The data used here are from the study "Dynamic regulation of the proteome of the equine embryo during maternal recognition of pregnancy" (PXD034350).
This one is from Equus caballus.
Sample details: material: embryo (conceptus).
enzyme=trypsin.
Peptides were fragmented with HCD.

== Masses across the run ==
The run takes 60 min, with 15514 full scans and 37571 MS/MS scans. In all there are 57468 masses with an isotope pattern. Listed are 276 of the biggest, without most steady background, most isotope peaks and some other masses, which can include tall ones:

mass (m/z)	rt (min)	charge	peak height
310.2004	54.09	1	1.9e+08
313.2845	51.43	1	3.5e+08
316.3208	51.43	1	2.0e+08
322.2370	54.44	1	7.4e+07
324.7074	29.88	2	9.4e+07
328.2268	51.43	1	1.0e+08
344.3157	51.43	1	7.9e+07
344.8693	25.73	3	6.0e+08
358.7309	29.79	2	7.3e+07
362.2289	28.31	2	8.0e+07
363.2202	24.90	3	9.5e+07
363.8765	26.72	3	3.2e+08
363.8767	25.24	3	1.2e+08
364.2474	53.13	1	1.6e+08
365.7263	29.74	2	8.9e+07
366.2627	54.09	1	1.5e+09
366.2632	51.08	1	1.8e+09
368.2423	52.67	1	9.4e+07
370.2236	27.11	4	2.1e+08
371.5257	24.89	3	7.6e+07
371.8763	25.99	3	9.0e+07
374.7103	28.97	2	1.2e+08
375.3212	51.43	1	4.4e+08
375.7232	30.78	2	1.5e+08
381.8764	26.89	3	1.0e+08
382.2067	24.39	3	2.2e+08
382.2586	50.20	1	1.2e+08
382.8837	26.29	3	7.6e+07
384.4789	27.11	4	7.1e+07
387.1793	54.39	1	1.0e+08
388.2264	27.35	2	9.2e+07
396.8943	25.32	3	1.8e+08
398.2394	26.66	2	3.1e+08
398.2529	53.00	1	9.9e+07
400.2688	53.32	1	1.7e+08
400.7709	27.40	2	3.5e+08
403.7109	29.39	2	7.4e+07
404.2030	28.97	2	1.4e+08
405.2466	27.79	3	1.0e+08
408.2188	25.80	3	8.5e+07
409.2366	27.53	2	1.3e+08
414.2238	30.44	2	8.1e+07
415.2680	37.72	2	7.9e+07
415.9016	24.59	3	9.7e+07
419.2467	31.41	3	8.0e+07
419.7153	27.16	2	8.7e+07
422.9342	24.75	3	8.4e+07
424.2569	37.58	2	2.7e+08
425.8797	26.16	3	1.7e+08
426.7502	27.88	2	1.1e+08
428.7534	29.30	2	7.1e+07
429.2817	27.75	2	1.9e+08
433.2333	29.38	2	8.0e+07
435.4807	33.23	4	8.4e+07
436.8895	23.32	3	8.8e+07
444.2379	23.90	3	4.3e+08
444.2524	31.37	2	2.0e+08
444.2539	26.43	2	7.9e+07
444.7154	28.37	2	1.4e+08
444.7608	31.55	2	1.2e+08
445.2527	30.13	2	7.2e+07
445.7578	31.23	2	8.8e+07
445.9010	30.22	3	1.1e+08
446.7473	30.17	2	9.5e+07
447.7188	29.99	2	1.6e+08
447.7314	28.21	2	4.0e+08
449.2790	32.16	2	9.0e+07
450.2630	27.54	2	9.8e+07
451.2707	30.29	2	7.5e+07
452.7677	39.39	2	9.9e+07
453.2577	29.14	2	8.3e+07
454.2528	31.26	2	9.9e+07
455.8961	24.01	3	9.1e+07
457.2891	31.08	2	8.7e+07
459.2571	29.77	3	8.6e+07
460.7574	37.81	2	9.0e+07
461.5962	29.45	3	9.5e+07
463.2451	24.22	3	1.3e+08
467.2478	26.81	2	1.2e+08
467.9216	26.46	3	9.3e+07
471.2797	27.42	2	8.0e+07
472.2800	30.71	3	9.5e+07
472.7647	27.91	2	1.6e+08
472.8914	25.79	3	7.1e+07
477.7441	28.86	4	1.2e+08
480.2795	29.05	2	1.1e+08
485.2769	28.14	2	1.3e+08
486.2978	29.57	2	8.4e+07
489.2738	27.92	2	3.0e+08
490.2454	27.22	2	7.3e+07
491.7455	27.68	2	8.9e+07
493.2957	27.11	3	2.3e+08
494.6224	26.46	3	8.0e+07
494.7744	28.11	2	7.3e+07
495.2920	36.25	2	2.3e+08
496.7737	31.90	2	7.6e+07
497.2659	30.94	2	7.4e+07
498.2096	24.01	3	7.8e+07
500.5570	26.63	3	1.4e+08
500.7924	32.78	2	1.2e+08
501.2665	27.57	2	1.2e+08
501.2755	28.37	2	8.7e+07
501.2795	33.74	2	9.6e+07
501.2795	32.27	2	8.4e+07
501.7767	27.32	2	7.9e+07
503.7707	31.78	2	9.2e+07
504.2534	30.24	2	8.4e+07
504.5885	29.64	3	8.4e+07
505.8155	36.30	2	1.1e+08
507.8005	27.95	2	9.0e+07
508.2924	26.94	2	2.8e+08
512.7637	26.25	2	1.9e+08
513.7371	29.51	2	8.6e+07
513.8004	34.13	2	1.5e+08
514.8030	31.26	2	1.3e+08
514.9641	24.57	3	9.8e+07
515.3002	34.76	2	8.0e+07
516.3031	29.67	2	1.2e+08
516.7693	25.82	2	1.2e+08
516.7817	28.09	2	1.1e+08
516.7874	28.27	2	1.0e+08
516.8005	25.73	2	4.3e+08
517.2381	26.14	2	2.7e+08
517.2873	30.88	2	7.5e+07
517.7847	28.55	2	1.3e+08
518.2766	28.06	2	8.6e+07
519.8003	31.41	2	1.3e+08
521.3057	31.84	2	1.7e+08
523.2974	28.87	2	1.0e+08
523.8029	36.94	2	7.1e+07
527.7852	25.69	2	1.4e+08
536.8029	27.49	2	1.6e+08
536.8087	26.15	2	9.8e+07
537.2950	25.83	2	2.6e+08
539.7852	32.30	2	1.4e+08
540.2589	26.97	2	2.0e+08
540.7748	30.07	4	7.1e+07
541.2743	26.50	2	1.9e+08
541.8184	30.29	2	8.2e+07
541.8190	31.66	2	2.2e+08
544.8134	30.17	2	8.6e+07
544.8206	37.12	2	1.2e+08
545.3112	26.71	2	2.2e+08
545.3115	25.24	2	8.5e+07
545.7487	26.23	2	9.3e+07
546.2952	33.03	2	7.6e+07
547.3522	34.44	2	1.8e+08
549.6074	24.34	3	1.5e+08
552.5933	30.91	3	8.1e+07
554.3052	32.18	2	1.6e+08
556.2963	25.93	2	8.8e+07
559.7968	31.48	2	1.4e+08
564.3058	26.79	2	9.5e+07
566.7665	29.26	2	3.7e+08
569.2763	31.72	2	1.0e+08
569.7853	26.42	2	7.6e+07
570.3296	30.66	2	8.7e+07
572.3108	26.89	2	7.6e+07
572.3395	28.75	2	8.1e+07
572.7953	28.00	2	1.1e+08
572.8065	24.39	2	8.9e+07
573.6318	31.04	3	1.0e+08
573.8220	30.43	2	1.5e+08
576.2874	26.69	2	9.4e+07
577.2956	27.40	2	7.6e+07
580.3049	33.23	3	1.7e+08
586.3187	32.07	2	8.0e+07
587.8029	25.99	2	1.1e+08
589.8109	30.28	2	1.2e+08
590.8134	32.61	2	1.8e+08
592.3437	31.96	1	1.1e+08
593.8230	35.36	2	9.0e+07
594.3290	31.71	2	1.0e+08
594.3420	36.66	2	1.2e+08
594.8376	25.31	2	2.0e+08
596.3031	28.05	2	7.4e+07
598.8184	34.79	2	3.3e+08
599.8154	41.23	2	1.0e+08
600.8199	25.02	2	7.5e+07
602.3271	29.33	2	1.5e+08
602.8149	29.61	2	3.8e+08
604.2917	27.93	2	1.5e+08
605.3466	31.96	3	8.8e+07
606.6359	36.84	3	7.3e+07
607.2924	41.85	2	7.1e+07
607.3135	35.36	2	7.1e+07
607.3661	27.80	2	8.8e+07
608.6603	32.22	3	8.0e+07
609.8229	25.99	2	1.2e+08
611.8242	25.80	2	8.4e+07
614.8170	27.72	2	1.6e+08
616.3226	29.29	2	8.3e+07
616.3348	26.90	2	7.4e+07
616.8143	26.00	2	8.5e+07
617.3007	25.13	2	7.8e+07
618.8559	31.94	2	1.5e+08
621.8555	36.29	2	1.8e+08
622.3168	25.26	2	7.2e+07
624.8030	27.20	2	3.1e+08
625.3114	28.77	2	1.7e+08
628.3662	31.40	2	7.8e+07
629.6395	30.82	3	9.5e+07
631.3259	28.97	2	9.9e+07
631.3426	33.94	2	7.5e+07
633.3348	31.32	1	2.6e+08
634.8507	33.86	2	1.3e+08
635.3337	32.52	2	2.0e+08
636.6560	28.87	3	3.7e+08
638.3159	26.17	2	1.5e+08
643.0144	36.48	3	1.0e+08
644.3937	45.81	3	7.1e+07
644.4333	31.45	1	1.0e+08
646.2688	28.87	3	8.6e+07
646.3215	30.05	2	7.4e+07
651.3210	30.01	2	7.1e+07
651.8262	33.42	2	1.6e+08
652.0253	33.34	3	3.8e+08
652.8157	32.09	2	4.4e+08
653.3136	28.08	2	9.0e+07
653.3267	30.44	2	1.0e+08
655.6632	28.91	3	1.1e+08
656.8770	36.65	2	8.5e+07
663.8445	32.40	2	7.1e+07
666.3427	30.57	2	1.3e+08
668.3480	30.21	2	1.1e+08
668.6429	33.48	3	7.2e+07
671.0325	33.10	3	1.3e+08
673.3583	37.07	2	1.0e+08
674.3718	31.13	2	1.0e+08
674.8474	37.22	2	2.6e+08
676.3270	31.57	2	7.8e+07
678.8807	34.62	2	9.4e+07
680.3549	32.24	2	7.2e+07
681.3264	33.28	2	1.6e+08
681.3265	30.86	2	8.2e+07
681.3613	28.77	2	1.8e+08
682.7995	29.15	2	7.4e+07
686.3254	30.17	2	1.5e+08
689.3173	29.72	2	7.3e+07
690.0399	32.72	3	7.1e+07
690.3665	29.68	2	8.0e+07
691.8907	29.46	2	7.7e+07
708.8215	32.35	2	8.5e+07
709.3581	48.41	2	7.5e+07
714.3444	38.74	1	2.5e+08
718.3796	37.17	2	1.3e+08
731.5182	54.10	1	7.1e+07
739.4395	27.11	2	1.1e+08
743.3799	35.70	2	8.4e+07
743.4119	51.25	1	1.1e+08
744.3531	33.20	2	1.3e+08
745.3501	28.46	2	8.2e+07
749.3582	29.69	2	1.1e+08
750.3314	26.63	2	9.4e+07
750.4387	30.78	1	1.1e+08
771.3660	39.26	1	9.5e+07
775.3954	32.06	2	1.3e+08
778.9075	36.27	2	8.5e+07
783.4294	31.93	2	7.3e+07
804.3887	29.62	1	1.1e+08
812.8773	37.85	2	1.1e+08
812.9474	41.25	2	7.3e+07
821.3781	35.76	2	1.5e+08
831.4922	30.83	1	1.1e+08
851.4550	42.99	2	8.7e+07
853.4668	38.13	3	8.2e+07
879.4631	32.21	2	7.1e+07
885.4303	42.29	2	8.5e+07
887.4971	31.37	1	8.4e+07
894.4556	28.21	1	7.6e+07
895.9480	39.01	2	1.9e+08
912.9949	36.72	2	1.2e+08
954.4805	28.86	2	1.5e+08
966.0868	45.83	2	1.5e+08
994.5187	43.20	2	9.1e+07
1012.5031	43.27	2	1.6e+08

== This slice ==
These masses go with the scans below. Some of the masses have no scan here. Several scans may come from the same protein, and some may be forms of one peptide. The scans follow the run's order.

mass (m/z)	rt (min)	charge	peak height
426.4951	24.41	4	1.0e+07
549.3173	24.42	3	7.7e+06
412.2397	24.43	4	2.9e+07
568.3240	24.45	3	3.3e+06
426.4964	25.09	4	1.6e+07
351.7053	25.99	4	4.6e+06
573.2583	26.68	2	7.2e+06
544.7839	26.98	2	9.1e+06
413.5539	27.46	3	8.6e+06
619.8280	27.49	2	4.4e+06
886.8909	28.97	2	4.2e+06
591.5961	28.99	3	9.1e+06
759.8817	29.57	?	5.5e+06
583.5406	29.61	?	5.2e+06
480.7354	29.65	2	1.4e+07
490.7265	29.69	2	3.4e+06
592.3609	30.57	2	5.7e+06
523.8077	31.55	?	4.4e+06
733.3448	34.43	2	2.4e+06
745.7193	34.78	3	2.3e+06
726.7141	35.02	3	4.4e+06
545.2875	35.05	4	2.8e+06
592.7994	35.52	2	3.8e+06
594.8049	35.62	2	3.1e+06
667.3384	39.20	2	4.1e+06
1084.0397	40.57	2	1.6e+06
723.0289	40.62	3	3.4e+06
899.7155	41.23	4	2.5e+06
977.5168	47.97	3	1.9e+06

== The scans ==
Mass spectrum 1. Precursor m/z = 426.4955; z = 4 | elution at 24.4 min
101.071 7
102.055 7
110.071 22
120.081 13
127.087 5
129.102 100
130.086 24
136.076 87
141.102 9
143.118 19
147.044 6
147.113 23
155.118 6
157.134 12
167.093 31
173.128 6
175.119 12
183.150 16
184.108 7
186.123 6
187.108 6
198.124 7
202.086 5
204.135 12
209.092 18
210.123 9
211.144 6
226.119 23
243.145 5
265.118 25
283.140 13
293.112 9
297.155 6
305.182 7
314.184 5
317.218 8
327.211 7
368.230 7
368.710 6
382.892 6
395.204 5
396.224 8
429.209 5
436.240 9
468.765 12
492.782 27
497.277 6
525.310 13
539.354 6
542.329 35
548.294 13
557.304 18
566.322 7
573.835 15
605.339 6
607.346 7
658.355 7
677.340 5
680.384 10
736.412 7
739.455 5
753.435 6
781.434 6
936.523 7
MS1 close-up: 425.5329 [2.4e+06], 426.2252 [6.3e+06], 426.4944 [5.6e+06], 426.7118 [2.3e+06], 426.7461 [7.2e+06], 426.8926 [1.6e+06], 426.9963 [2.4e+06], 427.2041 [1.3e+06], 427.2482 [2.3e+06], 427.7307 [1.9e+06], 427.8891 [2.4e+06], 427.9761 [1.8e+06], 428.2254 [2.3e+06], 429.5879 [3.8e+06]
Fragment matches: [(147.113, "y1 +K"), (317.218, "y3 +GI"), (542.329, "y5 +PQ"), (736.412, "y6 +H(cam)"), (368.710, "y6++"), (936.523, "y8 +SI"), (468.765, "y8++"), (525.310, "y9++ +L"), (573.835, "y10++ +P"), (382.892, "y10+++"), (243.145, "b2 +NK"), (314.184, "b3 +A"), (429.209, "b4 +D"), (557.304, "b5 +K"), (129.102, "y1-H2O"), (130.086, "y1-NH3"), (226.119, "b2-NH3"), (297.155, "b3-NH3"), (283.140, "int. PQG"), (395.204, "int. SIH(cam)"), (396.224, "int. PQGI"), (605.339, "int. PLSIH(cam)"), (101.071, "immonium Q"), (110.071, "immonium H")]
Leading candidate: NKADKPLSIH(cam)PQGIK - fairly high

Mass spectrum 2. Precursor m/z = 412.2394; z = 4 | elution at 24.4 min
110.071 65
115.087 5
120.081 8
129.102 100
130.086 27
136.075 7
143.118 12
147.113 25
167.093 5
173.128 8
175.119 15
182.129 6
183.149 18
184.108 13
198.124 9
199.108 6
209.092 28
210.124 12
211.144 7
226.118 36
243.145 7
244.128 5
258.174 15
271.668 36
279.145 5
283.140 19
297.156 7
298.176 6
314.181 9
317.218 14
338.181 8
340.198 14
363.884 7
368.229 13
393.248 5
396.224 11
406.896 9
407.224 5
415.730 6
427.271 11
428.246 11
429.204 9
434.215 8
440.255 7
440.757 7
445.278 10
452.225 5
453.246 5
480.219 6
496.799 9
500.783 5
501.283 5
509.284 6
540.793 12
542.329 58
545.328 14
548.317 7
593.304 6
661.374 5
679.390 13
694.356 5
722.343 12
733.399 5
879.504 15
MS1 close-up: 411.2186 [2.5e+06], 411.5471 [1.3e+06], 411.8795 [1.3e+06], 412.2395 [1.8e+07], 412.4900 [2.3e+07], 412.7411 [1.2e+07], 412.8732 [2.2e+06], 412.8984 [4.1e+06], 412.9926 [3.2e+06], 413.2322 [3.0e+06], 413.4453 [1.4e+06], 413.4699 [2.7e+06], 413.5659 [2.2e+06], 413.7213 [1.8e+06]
Compared with scan 1, the neutral mass is about 57.02 Da lighter. Recurring here: that scan's b2, b3, b4, y1, y3 and y5. Moved by the same mass, divided by the ion's charge: that scan's y6 to 679.390, y6++ to 340.198, y8 to 879.504, y8++ to 440.255, y9++ to 496.799.
Fragment matches: [(147.113, "y1 +K"), (317.218, "y3 +GI"), (445.278, "y4 +Q"), (542.329, "y5 +P"), (271.668, "y5++"), (679.390, "y6 +H"), (340.198, "y6++"), (879.504, "y8 +SI"), (440.255, "y8++"), (496.799, "y9++ +L"), (545.328, "y10++ +P"), (363.884, "y10+++"), (243.145, "b2 +NK"), (314.181, "b3 +A"), (429.204, "b4 +D"), (129.102, "y1-H2O"), (130.086, "y1-NH3"), (428.246, "y4-NH3"), (226.118, "b2-NH3"), (297.156, "b3-NH3"), (183.149, "int. PL-CO"), (211.144, "int. PL"), (244.128, "int. DK"), (283.140, "int. PQG"), (298.176, "int. PLS"), (338.181, "int. SIH"), (396.224, "int. PQGI"), (548.317, "int. PLSIH"), (110.071, "immonium H"), (440.757, "y8++ M+1")]
Leading candidate: NKADKPLSIHPQGIK - high

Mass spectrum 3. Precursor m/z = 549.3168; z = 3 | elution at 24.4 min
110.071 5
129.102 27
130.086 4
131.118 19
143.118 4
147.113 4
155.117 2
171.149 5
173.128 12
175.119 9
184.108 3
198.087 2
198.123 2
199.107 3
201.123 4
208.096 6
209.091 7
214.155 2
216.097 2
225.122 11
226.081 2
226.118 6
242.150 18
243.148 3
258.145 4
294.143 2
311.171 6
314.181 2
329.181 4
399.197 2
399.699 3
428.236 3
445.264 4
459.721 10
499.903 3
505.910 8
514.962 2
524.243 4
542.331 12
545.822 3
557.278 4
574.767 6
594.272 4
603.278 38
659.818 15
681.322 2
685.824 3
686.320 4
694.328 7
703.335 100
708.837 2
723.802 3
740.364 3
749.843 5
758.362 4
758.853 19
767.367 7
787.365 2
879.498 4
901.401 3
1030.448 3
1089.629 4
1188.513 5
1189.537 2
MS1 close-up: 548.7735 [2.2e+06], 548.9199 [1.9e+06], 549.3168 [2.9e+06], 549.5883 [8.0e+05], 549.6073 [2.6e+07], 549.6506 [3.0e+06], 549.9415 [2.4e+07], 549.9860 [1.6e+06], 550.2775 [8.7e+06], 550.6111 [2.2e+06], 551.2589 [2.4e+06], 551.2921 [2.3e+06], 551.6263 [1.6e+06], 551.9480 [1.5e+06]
Same neutral mass as scan 2, in a different charge state and at about the same time. The peaks in common include scan 2's b2, b3, y1, y5 and y8.
Fragment matches: [(147.113, "y1 +K"), (542.331, "y5"), (879.498, "y8 +SIH"), (1089.629, "y10 +PL"), (243.148, "b2 +NK"), (314.181, "b3 +A"), (129.102, "y1-H2O"), (130.086, "y1-NH3"), (226.118, "b2-NH3"), (110.071, "immonium H")]
Leading candidate: NKADKPLSIHPQGIK - fairly high

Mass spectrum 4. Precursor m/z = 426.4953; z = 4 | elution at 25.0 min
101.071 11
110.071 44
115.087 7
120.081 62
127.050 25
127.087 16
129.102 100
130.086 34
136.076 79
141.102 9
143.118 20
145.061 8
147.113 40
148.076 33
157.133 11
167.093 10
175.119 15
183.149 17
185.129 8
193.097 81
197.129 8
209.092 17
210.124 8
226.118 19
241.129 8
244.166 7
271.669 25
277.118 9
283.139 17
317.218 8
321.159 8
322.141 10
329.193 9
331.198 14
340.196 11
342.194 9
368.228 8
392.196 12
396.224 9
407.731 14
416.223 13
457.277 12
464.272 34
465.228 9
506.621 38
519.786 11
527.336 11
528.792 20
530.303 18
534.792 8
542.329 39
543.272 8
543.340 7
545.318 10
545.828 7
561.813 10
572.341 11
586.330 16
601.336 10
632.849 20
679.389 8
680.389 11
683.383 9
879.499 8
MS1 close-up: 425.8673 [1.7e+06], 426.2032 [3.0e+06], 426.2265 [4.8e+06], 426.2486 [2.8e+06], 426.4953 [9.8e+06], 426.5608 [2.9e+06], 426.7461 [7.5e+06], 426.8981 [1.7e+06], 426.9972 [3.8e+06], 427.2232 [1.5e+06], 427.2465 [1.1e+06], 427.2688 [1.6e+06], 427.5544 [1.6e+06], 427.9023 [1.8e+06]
Fragment matches: [(147.113, "y1 +K"), (317.218, "y3 +GI"), (542.329, "y5 +PQ"), (271.669, "y5++"), (679.389, "y6 +H"), (340.196, "y6++"), (879.499, "y8 +SI"), (545.318, "y10++ +PL"), (342.194, "b9+++"), (129.102, "y1-H2O"), (130.086, "y1-NH3"), (283.139, "b2-NH3"), (396.224, "int. PQGI"), (101.071, "immonium Q"), (110.071, "immonium H")]
Leading candidate: (cam)-NKADKPLSIHPQGIK - very low / NKAD(cam)KPLSIHPQGIK - very low / NKADK(cam)PLSIHPQGIK - very low / NK(cam)ADKPLSIHPQGIK - very low

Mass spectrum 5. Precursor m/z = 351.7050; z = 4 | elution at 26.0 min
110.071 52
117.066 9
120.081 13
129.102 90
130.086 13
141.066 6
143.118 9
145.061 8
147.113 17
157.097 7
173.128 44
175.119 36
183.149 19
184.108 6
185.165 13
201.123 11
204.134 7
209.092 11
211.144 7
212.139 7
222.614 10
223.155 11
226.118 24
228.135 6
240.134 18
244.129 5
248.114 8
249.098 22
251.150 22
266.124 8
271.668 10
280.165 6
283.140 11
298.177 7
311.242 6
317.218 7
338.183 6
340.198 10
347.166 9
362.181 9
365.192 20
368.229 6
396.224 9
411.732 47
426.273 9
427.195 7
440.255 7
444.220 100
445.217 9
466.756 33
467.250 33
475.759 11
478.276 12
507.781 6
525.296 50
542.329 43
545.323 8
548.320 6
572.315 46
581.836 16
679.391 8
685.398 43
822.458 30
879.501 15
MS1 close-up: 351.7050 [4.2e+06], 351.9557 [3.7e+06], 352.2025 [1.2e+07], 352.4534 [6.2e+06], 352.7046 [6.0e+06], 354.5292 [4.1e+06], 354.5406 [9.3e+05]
Compared with scan 2, the neutral mass is about 242.14 Da lighter. Recurring here: scan 2's y3, y5, y5++, y6, y6++, y8, y8++ and y10++.
Fragment matches: [(147.113, "y1 +K"), (317.218, "y3 +GI"), (542.329, "y5 +PQ"), (271.668, "y5++"), (679.391, "y6 +H"), (340.198, "y6++"), (879.501, "y8 +SI"), (440.255, "y8++"), (545.323, "y10++ +PL"), (129.102, "y1-H2O"), (130.086, "y1-NH3"), (280.165, "int. PLS-H2O"), (283.140, "int. PQG"), (298.177, "int. PLS"), (338.183, "int. SIH"), (396.224, "int. PQGI"), (426.273, "int. KPLS"), (548.320, "int. PLSIH"), (110.071, "immonium H")]
Leading candidate: ADKPLSIHPQGIK - high
Likely interfering peptide: VGSLVQHLKPGDR (4+), giving b2 157.097, y1 175.119, b3 244.129, y3 347.166, y4 444.220, y5 572.315, y6 685.398, y7 822.458

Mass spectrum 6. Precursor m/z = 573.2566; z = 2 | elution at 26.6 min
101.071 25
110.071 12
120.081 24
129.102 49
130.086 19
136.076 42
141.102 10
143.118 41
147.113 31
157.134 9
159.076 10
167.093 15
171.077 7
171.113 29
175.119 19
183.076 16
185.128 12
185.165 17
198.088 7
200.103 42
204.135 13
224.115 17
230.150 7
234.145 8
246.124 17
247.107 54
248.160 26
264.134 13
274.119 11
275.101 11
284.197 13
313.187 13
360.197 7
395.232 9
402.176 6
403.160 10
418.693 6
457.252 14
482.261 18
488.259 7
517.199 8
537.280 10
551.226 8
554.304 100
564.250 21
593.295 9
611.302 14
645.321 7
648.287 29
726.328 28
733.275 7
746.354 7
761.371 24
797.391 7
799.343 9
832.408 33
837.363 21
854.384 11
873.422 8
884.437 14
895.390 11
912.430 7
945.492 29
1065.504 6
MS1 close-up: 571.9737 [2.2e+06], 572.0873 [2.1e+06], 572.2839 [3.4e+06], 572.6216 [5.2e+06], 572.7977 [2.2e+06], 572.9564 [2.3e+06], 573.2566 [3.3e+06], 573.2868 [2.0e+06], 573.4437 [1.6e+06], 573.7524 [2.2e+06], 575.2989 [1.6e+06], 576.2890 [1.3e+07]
Fragment matches: [(147.113, "y1 +K"), (248.160, "y2 +T"), (395.232, "y3 +F"), (482.261, "y4 +S"), (611.302, "y5 +E"), (726.328, "y6 +D"), (854.384, "y7 +Q"), (129.102, "y1-H2O"), (130.086, "y1-NH3"), (230.150, "y2-H2O"), (593.295, "y5-H2O"), (837.363, "y7-NH3"), (418.693, "y7-H2O++"), (274.119, "b2-H2O"), (275.101, "b2-NH3"), (402.176, "b3-H2O"), (403.160, "b3-NH3"), (517.199, "b4-H2O"), (733.275, "b6-H2O"), (101.071, "a1"), (264.134, "a2"), (564.250, "precursor-H2O++"), (120.081, "immonium F"), (136.076, "immonium Y")]
Leading candidate: QYQDESFTK - high

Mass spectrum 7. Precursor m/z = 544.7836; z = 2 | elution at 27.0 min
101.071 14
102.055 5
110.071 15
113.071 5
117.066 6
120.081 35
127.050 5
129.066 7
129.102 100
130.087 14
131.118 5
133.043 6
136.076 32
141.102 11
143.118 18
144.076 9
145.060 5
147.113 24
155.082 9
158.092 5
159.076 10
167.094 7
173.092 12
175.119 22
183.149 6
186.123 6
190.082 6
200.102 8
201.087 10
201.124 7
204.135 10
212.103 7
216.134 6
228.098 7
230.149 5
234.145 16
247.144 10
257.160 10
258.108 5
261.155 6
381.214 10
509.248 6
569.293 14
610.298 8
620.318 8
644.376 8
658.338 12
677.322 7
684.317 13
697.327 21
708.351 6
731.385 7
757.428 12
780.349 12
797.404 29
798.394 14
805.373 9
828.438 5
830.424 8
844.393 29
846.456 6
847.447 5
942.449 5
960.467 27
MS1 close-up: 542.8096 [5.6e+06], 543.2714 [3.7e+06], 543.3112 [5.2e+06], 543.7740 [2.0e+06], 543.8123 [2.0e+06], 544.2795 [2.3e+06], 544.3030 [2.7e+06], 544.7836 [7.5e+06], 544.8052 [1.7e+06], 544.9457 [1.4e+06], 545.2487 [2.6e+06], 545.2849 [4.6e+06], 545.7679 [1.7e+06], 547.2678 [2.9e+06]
Fragment matches: [(147.113, "y1 +K"), (234.145, "y2 +S"), (381.214, "y3 +F"), (569.293, "y5 +ST"), (684.317, "y6 +D"), (797.404, "y7 +L"), (960.467, "y8 +Y"), (708.351, "b6"), (942.449, "b8 +FS"), (129.102, "y1-H2O"), (130.087, "y1-NH3"), (216.134, "y2-H2O"), (120.081, "immonium F"), (136.076, "immonium Y")]
Leading candidate: KYLDSTFSK - high

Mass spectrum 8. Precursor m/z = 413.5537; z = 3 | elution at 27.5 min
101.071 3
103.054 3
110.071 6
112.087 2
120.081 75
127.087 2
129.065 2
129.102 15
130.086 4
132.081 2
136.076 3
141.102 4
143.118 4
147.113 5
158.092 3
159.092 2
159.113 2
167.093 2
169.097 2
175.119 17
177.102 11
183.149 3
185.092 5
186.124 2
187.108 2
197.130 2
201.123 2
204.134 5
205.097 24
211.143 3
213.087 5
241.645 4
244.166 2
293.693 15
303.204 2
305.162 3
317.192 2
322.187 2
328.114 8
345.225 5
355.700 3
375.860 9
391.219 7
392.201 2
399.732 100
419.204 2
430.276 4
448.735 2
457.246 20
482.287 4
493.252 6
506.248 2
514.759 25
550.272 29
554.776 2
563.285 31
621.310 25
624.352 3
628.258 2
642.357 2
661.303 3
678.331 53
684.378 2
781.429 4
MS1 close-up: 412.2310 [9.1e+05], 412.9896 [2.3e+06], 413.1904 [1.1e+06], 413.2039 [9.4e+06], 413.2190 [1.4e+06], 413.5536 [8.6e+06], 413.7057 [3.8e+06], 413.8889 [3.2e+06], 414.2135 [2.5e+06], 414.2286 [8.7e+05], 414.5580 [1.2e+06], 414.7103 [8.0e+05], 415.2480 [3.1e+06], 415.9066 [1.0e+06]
Fragment matches: [(175.119, "y1 +R"), (317.192, "y3 +AA"), (430.276, "y4 +L"), (293.693, "y5++ +R"), (399.732, "y7++ +PD"), (457.246, "y8++ +D"), (514.759, "y9++ +D"), (563.285, "y10++ +P"), (375.860, "y10+++"), (211.143, "b2 +IP"), (158.092, "y1-NH3"), (684.378, "y6-NH3"), (781.429, "y7-NH3"), (391.219, "y7-NH3++"), (448.735, "y8-NH3++"), (506.248, "y9-NH3++"), (554.776, "y10-NH3++"), (183.149, "a2"), (328.114, "int. PDD"), (112.087, "immonium R-NH3")]
Leading candidate: IPDDPDRLAAR - high

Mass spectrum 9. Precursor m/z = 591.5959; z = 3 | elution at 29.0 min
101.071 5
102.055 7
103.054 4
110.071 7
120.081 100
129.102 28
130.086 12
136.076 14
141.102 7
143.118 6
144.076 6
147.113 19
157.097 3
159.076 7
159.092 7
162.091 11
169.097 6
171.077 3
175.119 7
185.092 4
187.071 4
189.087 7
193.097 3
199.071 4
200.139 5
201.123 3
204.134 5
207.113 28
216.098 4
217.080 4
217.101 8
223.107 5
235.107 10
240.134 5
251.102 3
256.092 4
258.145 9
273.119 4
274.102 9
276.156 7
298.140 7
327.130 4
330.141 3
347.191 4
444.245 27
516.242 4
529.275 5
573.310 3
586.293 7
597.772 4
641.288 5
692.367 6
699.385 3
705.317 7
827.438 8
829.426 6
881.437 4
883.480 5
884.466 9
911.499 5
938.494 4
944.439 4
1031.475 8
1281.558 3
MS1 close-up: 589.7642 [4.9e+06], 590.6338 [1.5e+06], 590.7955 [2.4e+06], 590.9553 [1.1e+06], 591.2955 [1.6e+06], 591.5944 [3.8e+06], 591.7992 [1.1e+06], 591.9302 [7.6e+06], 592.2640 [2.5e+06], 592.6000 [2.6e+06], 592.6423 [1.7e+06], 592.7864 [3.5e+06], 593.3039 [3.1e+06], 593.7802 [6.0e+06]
Fragment matches: [(147.113, "y1 +K"), (276.156, "y2 +E"), (347.191, "y3 +A"), (444.245, "y4 +P"), (692.367, "y6 +TF"), (829.426, "y7 +H"), (944.439, "y8 +D"), (1031.475, "y9 +S"), (516.242, "y9++"), (597.772, "y10++ +Y"), (1281.558, "y11 +S"), (641.288, "y11++"), (705.317, "y13++ +GA"), (235.107, "b2 +FS"), (129.102, "y1-H2O"), (130.086, "y1-NH3"), (258.145, "y2-H2O"), (207.113, "a2"), (141.102, "int. PA-CO"), (159.076, "int. AS"), (169.097, "int. PA"), (187.071, "int. EG"), (189.087, "int. SE-CO"), (199.071, "int. SE-H2O"), (216.098, "int. GAS"), (217.080, "int. SE"), (223.107, "int. SY-CO"), (251.102, "int. SY"), (256.092, "int. SEG-H2O"), (274.102, "int. SEG"), (298.140, "int. PAE"), (102.055, "immonium E"), (110.071, "immonium H"), (120.081, "immonium F"), (136.076, "immonium Y")]
Leading candidate: FSEGASYSDHTFPAEK - high

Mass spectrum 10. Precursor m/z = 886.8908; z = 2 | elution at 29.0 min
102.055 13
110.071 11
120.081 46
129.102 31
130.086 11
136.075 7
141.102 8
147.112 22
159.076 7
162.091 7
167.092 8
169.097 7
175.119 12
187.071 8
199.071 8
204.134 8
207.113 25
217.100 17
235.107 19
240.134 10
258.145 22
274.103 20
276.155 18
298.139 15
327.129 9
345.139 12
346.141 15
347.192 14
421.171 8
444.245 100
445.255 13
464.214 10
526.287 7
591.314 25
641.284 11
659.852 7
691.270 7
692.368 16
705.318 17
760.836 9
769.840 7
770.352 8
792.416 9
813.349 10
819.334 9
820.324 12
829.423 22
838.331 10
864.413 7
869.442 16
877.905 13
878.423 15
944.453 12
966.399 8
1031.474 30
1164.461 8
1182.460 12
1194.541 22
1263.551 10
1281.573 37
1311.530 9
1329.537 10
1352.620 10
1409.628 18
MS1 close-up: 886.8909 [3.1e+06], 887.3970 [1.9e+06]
The same neutral mass as scan 9, in a different charge state and at about the same time. The peaks in common include scan 9's y4, y6, y7, y8, y9, y11, y11++ and y13++.
Fragment matches: [(147.112, "y1 +K"), (276.155, "y2 +E"), (347.192, "y3 +A"), (444.245, "y4 +P"), (591.314, "y5 +F"), (692.368, "y6 +T"), (829.423, "y7 +H"), (944.453, "y8 +D"), (1031.474, "y9 +S"), (1194.541, "y10 +Y"), (1281.573, "y11 +S"), (641.284, "y11++"), (1352.620, "y12 +A"), (1409.628, "y13 +G"), (705.318, "y13++"), (769.840, "y14++ +E"), (813.349, "y15++ +S"), (235.107, "b2 +FS"), (421.171, "b4 +EG"), (1182.460, "b11"), (1329.537, "b12 +F"), (129.102, "y1-H2O"), (130.086, "y1-NH3"), (258.145, "y2-H2O"), (464.214, "y8-NH3++"), (1263.551, "y11-H2O"), (760.836, "y14-H2O++"), (217.100, "b2-H2O"), (346.141, "b3-H2O"), (1164.461, "b11-H2O"), (1311.530, "b12-H2O"), (207.113, "a2"), (141.102, "int. PA-CO"), (159.076, "int. AS"), (169.097, "int. PA"), (187.071, "int. EG"), (274.103, "int. SEG"), (298.139, "int. PAE"), (345.139, "int. SEGA"), (102.055, "immonium E"), (110.071, "immonium H"), (120.081, "immonium F"), (136.075, "immonium Y")]
Leading candidate: FSEGASYSDHTFPAEK - high

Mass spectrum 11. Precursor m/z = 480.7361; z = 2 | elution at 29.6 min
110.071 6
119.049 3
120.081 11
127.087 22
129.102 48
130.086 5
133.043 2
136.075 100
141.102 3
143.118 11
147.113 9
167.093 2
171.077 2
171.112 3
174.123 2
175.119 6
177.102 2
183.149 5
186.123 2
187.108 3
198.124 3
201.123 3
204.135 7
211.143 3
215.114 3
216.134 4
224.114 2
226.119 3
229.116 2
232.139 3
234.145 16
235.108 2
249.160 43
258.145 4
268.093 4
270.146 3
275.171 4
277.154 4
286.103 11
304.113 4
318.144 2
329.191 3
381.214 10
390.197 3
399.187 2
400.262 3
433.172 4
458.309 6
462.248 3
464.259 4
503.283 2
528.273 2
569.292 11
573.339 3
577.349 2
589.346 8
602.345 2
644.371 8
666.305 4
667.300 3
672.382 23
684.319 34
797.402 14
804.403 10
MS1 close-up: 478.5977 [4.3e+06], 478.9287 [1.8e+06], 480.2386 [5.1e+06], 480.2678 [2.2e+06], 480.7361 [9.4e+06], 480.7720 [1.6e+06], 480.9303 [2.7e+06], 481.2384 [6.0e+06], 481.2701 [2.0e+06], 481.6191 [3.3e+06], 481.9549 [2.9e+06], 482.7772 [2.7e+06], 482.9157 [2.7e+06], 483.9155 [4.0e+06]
Relative to scan 7, this peptide measures about 128.09 Da lighter. Recurring here: scan 7's y1, y2, y3, y5, y6 and y7.
Fragment matches: [(147.113, "y1 +K"), (234.145, "y2 +S"), (381.214, "y3 +F"), (569.292, "y5 +ST"), (684.319, "y6 +D"), (797.402, "y7 +L"), (277.154, "b2 +YL"), (129.102, "y1-H2O"), (130.086, "y1-NH3"), (216.134, "y2-H2O"), (666.305, "y6-H2O"), (390.197, "y7-H2O++"), (249.160, "a2"), (201.123, "int. LD-CO"), (229.116, "int. LD"), (235.108, "int. FS"), (286.103, "int. DST-H2O"), (304.113, "int. DST"), (120.081, "immonium F"), (136.075, "immonium Y")]
Leading candidate: YLDSTFSK - high

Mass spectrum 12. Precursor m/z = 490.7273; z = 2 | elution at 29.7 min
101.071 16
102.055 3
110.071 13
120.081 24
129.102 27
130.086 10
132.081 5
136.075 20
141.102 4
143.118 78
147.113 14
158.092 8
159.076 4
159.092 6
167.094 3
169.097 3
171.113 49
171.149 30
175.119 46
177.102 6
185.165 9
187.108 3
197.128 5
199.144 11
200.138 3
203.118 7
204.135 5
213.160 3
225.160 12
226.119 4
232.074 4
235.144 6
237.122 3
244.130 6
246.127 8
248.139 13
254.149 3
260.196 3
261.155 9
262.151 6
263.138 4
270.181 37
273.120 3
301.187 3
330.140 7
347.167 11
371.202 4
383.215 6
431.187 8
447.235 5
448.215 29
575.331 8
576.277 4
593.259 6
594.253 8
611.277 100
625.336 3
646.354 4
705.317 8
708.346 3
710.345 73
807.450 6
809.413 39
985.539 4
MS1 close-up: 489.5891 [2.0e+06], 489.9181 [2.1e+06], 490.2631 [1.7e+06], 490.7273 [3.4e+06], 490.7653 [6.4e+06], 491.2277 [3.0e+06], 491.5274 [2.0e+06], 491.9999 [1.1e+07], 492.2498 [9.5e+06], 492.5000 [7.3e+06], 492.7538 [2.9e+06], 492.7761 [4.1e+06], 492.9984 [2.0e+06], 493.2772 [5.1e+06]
Fragment matches: -
Leading candidate: no confident match
Part of the spectrum fits: GIVVYTGDR (2+), giving b2 171.113, y1 175.119, b3 270.181, y3 347.167, y4 448.215, y5 611.277, y6 710.345, y7 809.413

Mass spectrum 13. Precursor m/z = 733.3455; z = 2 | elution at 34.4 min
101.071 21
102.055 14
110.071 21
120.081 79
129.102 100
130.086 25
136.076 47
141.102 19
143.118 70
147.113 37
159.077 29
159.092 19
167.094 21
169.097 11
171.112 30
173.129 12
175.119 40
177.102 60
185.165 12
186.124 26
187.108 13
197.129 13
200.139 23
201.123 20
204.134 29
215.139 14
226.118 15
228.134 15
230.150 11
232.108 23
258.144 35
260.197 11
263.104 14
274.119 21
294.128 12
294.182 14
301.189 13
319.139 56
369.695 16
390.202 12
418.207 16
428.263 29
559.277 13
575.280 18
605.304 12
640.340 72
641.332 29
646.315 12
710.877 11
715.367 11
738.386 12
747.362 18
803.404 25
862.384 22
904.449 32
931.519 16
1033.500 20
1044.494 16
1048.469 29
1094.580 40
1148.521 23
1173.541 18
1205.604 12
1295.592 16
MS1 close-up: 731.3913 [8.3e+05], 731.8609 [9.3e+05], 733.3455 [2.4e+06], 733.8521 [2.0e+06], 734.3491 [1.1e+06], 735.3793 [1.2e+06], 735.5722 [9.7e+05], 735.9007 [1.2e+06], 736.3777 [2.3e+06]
Fragment matches: -
Leading candidate: unknown

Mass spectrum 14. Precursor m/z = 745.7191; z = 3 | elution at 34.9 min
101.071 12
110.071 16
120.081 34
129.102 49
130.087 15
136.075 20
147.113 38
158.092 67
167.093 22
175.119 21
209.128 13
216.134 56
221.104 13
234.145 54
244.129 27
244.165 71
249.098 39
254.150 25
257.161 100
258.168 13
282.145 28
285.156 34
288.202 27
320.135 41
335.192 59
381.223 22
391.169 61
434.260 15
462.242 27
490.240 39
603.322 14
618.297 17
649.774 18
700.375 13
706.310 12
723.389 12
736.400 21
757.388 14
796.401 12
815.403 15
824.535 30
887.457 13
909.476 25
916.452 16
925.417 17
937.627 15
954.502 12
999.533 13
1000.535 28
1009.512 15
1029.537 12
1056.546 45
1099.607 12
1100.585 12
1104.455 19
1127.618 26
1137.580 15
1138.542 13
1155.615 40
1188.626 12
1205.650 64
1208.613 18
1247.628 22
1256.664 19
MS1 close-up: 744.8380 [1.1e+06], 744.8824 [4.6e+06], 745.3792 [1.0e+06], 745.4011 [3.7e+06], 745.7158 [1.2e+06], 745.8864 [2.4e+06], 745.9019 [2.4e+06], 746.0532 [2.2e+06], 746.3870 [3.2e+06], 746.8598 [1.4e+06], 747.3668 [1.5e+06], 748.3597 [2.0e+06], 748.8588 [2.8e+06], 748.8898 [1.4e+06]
Fragment matches: [(175.119, "y1 +R"), (288.202, "y2 +I"), (824.535, "y8"), (937.627, "y9 +L"), (1104.455, "b9"), (649.774, "b10++ +H(cam)"), (706.310, "b11++ +L"), (158.092, "y1-NH3"), (101.071, "immonium Q"), (110.071, "immonium H"), (136.075, "immonium Y")]
Leading candidate: RDPQGEYEEH(cam)LGILGPVIR - very low

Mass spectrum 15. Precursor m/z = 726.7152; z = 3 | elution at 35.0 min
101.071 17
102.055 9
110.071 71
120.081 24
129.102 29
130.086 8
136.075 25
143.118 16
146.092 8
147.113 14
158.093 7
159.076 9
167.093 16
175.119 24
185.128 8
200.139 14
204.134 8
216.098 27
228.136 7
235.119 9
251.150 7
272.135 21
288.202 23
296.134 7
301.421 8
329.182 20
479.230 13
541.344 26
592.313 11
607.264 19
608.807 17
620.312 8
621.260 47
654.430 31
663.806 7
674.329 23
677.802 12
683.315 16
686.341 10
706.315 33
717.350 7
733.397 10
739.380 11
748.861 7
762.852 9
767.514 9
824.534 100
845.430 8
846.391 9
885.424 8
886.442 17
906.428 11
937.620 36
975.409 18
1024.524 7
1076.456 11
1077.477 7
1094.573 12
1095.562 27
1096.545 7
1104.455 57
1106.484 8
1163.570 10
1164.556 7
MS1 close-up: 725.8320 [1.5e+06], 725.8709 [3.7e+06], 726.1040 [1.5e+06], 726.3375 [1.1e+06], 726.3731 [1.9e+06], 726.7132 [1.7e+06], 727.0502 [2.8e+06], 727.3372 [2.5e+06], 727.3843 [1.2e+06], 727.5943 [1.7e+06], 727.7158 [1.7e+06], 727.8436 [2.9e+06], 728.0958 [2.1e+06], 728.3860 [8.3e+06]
Fragment matches: [(175.119, "y1 +R"), (288.202, "y2 +I"), (541.344, "y5 +GPV"), (654.430, "y6 +L"), (767.514, "y7 +I"), (824.534, "y8 +G"), (937.620, "y9 +L"), (272.135, "b2 +RD"), (683.315, "b6"), (975.409, "b8 +YE"), (1104.455, "b9 +E"), (621.260, "b10++ +H"), (677.802, "b11++ +L"), (706.315, "b12++ +G"), (762.852, "b13++ +I"), (158.093, "y1-NH3"), (479.230, "b4-H2O"), (1076.456, "a9"), (251.150, "int. HL"), (101.071, "immonium Q"), (102.055, "immonium E"), (110.071, "immonium H"), (136.075, "immonium Y")]
Leading candidate: RDPQGEYEEHLGILGPVIR - high

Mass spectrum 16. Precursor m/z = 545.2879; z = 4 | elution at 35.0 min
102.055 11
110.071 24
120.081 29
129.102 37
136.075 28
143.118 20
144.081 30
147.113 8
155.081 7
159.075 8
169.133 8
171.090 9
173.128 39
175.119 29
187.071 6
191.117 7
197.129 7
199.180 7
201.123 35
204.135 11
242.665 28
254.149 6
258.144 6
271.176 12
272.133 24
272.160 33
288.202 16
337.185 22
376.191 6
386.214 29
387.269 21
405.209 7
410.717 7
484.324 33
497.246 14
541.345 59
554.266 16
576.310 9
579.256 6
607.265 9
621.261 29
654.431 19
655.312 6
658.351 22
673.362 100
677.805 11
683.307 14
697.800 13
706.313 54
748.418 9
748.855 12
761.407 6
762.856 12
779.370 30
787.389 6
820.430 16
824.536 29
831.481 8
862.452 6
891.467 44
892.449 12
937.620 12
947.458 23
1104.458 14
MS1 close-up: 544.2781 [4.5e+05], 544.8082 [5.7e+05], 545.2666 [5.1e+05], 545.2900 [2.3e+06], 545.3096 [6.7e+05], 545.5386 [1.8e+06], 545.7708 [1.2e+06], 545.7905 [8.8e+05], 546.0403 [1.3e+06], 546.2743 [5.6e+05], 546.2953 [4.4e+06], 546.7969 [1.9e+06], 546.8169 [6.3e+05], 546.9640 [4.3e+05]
The same neutral mass as scan 15, at another charge and at about the same time. Shared peaks include scan 15's b12++, b13++, y1, y2, y5, y6, y8 and y9.
Fragment matches: [(175.119, "y1 +R"), (288.202, "y2 +I"), (387.269, "y3 +V"), (484.324, "y4 +P"), (242.665, "y4++"), (541.345, "y5 +G"), (271.176, "y5++"), (654.431, "y6 +L"), (824.536, "y8 +GI"), (937.620, "y9 +L"), (748.418, "y13++"), (272.133, "b2 +RD"), (497.246, "b4 +PQ"), (554.266, "b5 +G"), (683.307, "b6 +E"), (1104.458, "b9 +YEE"), (621.261, "b10++ +H"), (677.805, "b11++ +L"), (706.313, "b12++ +G"), (762.856, "b13++ +I"), (697.800, "b12-NH3++"), (655.312, "a6"), (155.081, "int. GP"), (159.075, "int. GE-CO"), (169.133, "int. PV-CO"), (187.071, "int. GE"), (197.129, "int. PV"), (254.149, "int. GPV"), (102.055, "immonium E"), (110.071, "immonium H"), (136.075, "immonium Y")]
Leading candidate: RDPQGEYEEHLGILGPVIR - high

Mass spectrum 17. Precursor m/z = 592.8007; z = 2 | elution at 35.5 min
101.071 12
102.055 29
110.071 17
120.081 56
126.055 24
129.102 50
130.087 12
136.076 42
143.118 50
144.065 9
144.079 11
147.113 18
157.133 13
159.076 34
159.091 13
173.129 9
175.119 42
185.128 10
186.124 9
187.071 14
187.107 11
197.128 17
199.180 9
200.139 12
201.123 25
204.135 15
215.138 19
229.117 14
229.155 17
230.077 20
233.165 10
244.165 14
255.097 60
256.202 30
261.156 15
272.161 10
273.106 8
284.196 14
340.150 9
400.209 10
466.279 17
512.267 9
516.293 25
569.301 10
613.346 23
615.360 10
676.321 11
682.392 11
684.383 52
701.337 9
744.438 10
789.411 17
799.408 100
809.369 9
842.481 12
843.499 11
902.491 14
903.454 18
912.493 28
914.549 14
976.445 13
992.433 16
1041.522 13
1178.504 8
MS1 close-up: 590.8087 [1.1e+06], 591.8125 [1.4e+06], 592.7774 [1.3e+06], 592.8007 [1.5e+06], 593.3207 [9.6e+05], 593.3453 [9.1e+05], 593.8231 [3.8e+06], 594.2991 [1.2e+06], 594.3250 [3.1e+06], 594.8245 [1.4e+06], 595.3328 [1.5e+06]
Fragment matches: [(175.119, "y1 +R"), (466.279, "y3 +YK"), (613.346, "y4 +F"), (684.383, "y5 +A"), (799.408, "y6 +D"), (400.209, "y6++"), (912.493, "y7 +I"), (144.065, "b1 +(ac)-T"), (273.106, "b2 +E"), (512.267, "y8-H2O++"), (255.097, "b2-H2O"), (102.055, "immonium E"), (120.081, "immonium F"), (136.076, "immonium Y")]
Leading candidate: (ac)-TEIDAFYKR - high

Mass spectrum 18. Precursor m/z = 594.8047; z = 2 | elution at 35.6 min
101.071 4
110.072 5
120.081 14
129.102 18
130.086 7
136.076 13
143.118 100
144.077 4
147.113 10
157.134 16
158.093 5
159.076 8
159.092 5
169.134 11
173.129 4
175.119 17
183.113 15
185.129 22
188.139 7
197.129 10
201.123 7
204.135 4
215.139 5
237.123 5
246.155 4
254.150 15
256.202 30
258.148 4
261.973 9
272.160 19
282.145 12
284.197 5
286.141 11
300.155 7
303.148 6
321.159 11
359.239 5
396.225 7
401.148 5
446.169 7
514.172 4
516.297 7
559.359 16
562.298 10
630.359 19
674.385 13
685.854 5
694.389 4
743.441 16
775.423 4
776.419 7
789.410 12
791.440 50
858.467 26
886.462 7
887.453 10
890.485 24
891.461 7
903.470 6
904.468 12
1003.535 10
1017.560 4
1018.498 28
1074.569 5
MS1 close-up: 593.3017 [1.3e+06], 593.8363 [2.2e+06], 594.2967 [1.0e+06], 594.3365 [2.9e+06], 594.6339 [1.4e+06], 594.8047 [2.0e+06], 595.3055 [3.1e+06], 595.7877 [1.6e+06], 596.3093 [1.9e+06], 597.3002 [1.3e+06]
Fragment matches: [(175.119, "y1 +R"), (246.155, "y2 +A"), (359.239, "y3 +L"), (630.359, "y6 +AAE"), (743.441, "y7 +I"), (858.467, "y8 +D"), (1018.498, "y9 +C(cam)"), (446.169, "b3 +(cam)-IC(cam)D"), (158.093, "y1-NH3"), (143.118, "a1"), (303.148, "a2"), (300.155, "int. DIA")]
Leading candidate: (cam)-IC(cam)DIAAELAR - fairly high

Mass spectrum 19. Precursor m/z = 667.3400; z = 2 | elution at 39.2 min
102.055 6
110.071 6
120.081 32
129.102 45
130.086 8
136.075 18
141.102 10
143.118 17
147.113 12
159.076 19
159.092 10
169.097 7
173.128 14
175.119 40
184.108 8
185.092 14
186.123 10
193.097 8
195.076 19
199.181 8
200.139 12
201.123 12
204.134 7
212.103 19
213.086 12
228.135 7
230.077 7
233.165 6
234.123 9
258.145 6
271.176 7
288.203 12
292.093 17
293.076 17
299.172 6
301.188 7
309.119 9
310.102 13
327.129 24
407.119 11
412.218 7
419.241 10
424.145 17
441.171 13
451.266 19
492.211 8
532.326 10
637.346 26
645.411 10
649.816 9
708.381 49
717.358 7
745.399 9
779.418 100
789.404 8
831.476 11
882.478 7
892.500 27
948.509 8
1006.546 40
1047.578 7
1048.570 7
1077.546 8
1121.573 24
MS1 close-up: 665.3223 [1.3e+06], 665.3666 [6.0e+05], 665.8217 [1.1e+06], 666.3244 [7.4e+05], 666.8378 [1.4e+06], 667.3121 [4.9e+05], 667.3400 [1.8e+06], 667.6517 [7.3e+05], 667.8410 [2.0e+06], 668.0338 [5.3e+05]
Fragment matches: [(175.119, "y1 +R"), (288.203, "y2 +L"), (451.266, "y3 +Y"), (637.346, "y4 +W"), (708.381, "y5 +A"), (779.418, "y6 +A"), (892.500, "y7 +I"), (1006.546, "y8 +N"), (1121.573, "y9 +D"), (212.103, "b2 +NP"), (327.129, "b3 +D"), (441.171, "b4 +N"), (271.176, "y2-NH3"), (195.076, "b2-NH3"), (309.119, "b3-H2O"), (310.102, "b3-NH3"), (424.145, "b4-NH3"), (184.108, "a2"), (185.092, "int. PD-CO"), (200.139, "int. NI-CO"), (213.086, "int. PD"), (228.135, "int. NI"), (230.077, "int. DN"), (299.172, "int. NIA"), (136.075, "immonium Y"), (159.092, "immonium W")]
Leading candidate: NPDNIAAWYLR as its M+1 isotope - high

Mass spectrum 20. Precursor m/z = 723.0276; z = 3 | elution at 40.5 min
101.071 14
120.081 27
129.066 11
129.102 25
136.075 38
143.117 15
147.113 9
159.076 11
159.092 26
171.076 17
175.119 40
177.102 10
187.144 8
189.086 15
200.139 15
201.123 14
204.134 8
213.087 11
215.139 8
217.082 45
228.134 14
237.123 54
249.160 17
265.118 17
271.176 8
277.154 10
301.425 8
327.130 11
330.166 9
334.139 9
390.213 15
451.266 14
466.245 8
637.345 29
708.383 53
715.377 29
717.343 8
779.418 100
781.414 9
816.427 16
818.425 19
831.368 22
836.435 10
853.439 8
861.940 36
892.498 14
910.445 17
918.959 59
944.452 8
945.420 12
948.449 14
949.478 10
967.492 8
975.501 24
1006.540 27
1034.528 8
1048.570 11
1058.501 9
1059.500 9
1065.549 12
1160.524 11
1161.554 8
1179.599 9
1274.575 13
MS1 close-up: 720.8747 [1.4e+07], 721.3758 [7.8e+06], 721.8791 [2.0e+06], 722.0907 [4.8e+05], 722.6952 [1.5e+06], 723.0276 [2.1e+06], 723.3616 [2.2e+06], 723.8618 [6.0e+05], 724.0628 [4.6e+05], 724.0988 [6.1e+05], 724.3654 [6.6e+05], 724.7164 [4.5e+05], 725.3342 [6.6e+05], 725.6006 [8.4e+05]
Fragment matches: [(175.119, "y1 +R"), (451.266, "y3 +YL"), (637.345, "y4 +W"), (708.383, "y5 +A"), (779.418, "y6 +A"), (390.213, "y6++"), (892.498, "y7 +I"), (1006.540, "y8 +N"), (818.425, "y13++"), (861.940, "y14++ +S"), (918.959, "y15++ +N"), (975.501, "y16++ +I"), (217.082, "b2 +TD"), (330.166, "b3 +I"), (948.449, "b8"), (1160.524, "b10 +PD"), (1274.575, "b11 +N"), (271.176, "y2-NH3"), (910.445, "y15-NH3++"), (189.086, "a2"), (200.139, "int. IN-CO"), (213.087, "int. PD"), (228.134, "int. IN"), (249.160, "int. YL-CO"), (277.154, "int. YL"), (327.130, "int. NPD"), (120.081, "immonium F"), (136.075, "immonium Y"), (159.092, "immonium W")]
Leading candidate: TDINSFRNPDNIAAWYLR as its M+1 isotope - high

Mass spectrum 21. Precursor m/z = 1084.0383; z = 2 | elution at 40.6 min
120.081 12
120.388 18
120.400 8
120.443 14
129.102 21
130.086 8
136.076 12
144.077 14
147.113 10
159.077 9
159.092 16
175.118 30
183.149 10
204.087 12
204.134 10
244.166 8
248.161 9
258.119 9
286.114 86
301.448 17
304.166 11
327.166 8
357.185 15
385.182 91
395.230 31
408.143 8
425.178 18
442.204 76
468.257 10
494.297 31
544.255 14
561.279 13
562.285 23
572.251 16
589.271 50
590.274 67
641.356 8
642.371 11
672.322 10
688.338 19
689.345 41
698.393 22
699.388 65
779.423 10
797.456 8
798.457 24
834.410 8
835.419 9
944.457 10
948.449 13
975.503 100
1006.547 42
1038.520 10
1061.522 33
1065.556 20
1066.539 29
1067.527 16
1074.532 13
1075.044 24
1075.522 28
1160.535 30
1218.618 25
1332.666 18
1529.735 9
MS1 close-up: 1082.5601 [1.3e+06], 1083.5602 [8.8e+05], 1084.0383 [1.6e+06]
Fragment matches: [(175.118, "y1 +R"), (779.423, "y6"), (1006.547, "y8 +NI"), (1218.618, "y10 +PD"), (1332.666, "y11 +N"), (975.503, "y16++"), (834.410, "b7"), (948.449, "b8 +N"), (1160.535, "b10 +PD"), (1529.735, "b14"), (572.251, "b10-NH3++"), (1074.532, "precursor-H2O++"), (120.081, "immonium F"), (136.076, "immonium Y"), (159.092, "immonium W"), (835.419, "b7 M+1")]
Leading candidate: TDINSFRNPDNIAAWYLR as its M+1 isotope - fairly high

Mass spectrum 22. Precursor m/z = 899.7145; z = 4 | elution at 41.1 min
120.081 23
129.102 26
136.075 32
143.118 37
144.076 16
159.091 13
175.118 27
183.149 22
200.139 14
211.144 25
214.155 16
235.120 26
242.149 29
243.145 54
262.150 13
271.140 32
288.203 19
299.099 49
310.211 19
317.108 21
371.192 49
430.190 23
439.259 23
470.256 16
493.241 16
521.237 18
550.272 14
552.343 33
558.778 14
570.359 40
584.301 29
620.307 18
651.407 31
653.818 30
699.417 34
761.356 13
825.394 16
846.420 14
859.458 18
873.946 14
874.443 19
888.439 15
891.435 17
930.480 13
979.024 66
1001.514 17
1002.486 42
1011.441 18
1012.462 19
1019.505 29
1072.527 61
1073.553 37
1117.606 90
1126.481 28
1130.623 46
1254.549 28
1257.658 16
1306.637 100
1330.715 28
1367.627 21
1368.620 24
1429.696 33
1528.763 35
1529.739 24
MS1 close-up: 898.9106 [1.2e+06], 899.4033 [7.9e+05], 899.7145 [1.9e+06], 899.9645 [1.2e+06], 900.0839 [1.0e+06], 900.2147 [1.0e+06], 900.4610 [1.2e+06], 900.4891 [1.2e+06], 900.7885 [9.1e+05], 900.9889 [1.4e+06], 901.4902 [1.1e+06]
Fragment matches: [(175.118, "y1 +R"), (846.420, "y8"), (1072.527, "y10 +PE"), (1306.637, "y12 +PH"), (653.818, "y12++"), (873.946, "y16++"), (930.480, "y17++ +L"), (979.024, "y18++ +P"), (859.458, "y23+++"), (1019.505, "b9"), (558.778, "b10++ +P"), (888.439, "b8-NH3"), (1001.514, "b9-H2O"), (1002.486, "b9-NH3"), (550.272, "b10-NH3++"), (761.356, "b13-H2O++"), (310.211, "int. VPL"), (521.237, "int. PPYY"), (620.307, "int. PPYYV"), (651.407, "int. PLVELV"), (136.075, "immonium Y"), (874.443, "y16++ M+1")]
Leading candidate: QC(cam)IVAHPVNPPYYVPLVELVPHPETSPATVDR as its M+1 isotope - fairly high

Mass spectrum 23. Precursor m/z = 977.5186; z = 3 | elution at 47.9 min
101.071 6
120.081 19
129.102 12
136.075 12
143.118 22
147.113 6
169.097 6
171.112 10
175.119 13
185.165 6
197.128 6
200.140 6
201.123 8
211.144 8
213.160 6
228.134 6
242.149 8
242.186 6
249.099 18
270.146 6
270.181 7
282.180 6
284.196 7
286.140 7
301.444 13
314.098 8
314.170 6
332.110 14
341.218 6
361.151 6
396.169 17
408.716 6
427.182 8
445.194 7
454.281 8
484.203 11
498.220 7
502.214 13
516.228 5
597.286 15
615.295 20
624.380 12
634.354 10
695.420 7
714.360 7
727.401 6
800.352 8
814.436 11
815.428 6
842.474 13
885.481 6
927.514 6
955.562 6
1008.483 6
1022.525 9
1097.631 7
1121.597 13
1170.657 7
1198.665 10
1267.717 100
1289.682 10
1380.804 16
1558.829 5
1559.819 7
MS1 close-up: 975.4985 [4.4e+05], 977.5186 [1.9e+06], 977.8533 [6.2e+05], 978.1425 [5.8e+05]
Fragment matches: [(147.113, "y1 +K"), (454.281, "y4 +AHV"), (624.380, "y6 +GL"), (695.420, "y7 +A"), (842.474, "y8 +F"), (955.562, "y9 +L"), (1170.657, "y11 +SQ"), (1267.717, "y12 +P"), (634.354, "y12++"), (1380.804, "y13 +L"), (171.112, "b2 +AV"), (286.140, "b3 +D"), (502.214, "b5 +DT"), (615.295, "b6 +I"), (714.360, "b7 +V"), (129.102, "y1-H2O"), (484.203, "b5-H2O"), (597.286, "b6-H2O"), (143.118, "a2"), (185.165, "int. IV-CO"), (201.123, "int. LS"), (211.144, "int. LP"), (213.160, "int. IV"), (242.149, "int. QL"), (314.098, "int. DDT-H2O"), (332.110, "int. DDT"), (361.151, "int. SC(cam)L"), (445.194, "int. DDTI"), (101.071, "immonium Q"), (120.081, "immonium F")]
Leading candidate: AVDDTIVLSSSTSC(cam)LLPSQLFAGLAHVK as its M+1 isotope - high

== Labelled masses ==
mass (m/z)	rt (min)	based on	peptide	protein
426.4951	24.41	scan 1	NKADKPLSIH(cam)PQGIK	Coagulation factor V (F7DZ01)
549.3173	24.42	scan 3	NKADKPLSIHPQGIK	Coagulation factor V (F7DZ01)
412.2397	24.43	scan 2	NKADKPLSIHPQGIK	Coagulation factor V (F7DZ01)
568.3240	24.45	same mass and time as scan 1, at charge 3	NKADKPLSIH(cam)PQGIK	Coagulation factor V (F7DZ01)
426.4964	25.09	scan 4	(cam)-NKADKPLSIHPQGIK (only a guess)	Coagulation factor V (F7DZ01), if the peptide is right
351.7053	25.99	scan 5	ADKPLSIHPQGIK	Coagulation factor V (F7DZ01)
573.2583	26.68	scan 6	QYQDESFTK	Coagulation factor V (F7DZ01)
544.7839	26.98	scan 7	KYLDSTFSK	Coagulation factor V (F7DZ01)
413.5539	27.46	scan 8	IPDDPDRLAAR	CRYL1
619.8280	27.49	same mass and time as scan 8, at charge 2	IPDDPDRLAAR	CRYL1
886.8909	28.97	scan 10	FSEGASYSDHTFPAEK	Coagulation factor V (F7DZ01)
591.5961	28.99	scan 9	FSEGASYSDHTFPAEK	Coagulation factor V (F7DZ01)
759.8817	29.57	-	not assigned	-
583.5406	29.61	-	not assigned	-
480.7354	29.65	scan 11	YLDSTFSK	Coagulation factor V (F7DZ01)
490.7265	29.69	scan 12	not assigned	-
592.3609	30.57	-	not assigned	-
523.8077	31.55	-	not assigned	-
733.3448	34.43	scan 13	not assigned	-
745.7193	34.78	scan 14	RDPQGEYEEH(cam)LGILGPVIR (only a guess)	Coagulation factor V (F7DZ01), if the peptide is right
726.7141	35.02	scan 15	RDPQGEYEEHLGILGPVIR	Coagulation factor V (F7DZ01)
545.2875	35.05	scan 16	RDPQGEYEEHLGILGPVIR	Coagulation factor V (F7DZ01)
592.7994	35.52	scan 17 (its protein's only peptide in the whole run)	(ac)-TEIDAFYKR	CASP6 (rests on one peptide)
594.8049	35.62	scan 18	(cam)-IC(cam)DIAAELAR	IPO5
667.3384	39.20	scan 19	NPDNIAAWYLR as its M+1 isotope	Coagulation factor V (F7DZ01)
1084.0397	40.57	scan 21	TDINSFRNPDNIAAWYLR as its M+1 isotope	Coagulation factor V (F7DZ01)
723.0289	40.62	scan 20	TDINSFRNPDNIAAWYLR as its M+1 isotope	Coagulation factor V (F7DZ01)
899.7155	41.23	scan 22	QC(cam)IVAHPVNPPYYVPLVELVPHPETSPATVDR as its M+1 isotope	CRYL1
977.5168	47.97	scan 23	AVDDTIVLSSSTSC(cam)LLPSQLFAGLAHVK as its M+1 isotope	CRYL1

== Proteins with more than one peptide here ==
- Scans 1, 2, 3, 5, 6, 7, 9, 10, 11, 15, 16, 19, 20 and 21: 9 peptides of Coagulation factor V (F5, F7DZ01). These scans cover residues 104-118, 122-137, 398-406, 1601-1618 and 1664-1691 of its 2266 residues. Scans 4 and 14 may belong here too.
- Scans 8, 22 and 23: 3 peptides of Crystallin lambda 1 (CRYL1, F7B232). These scans cover residues 96-155 and 272-282 of its 303 residues.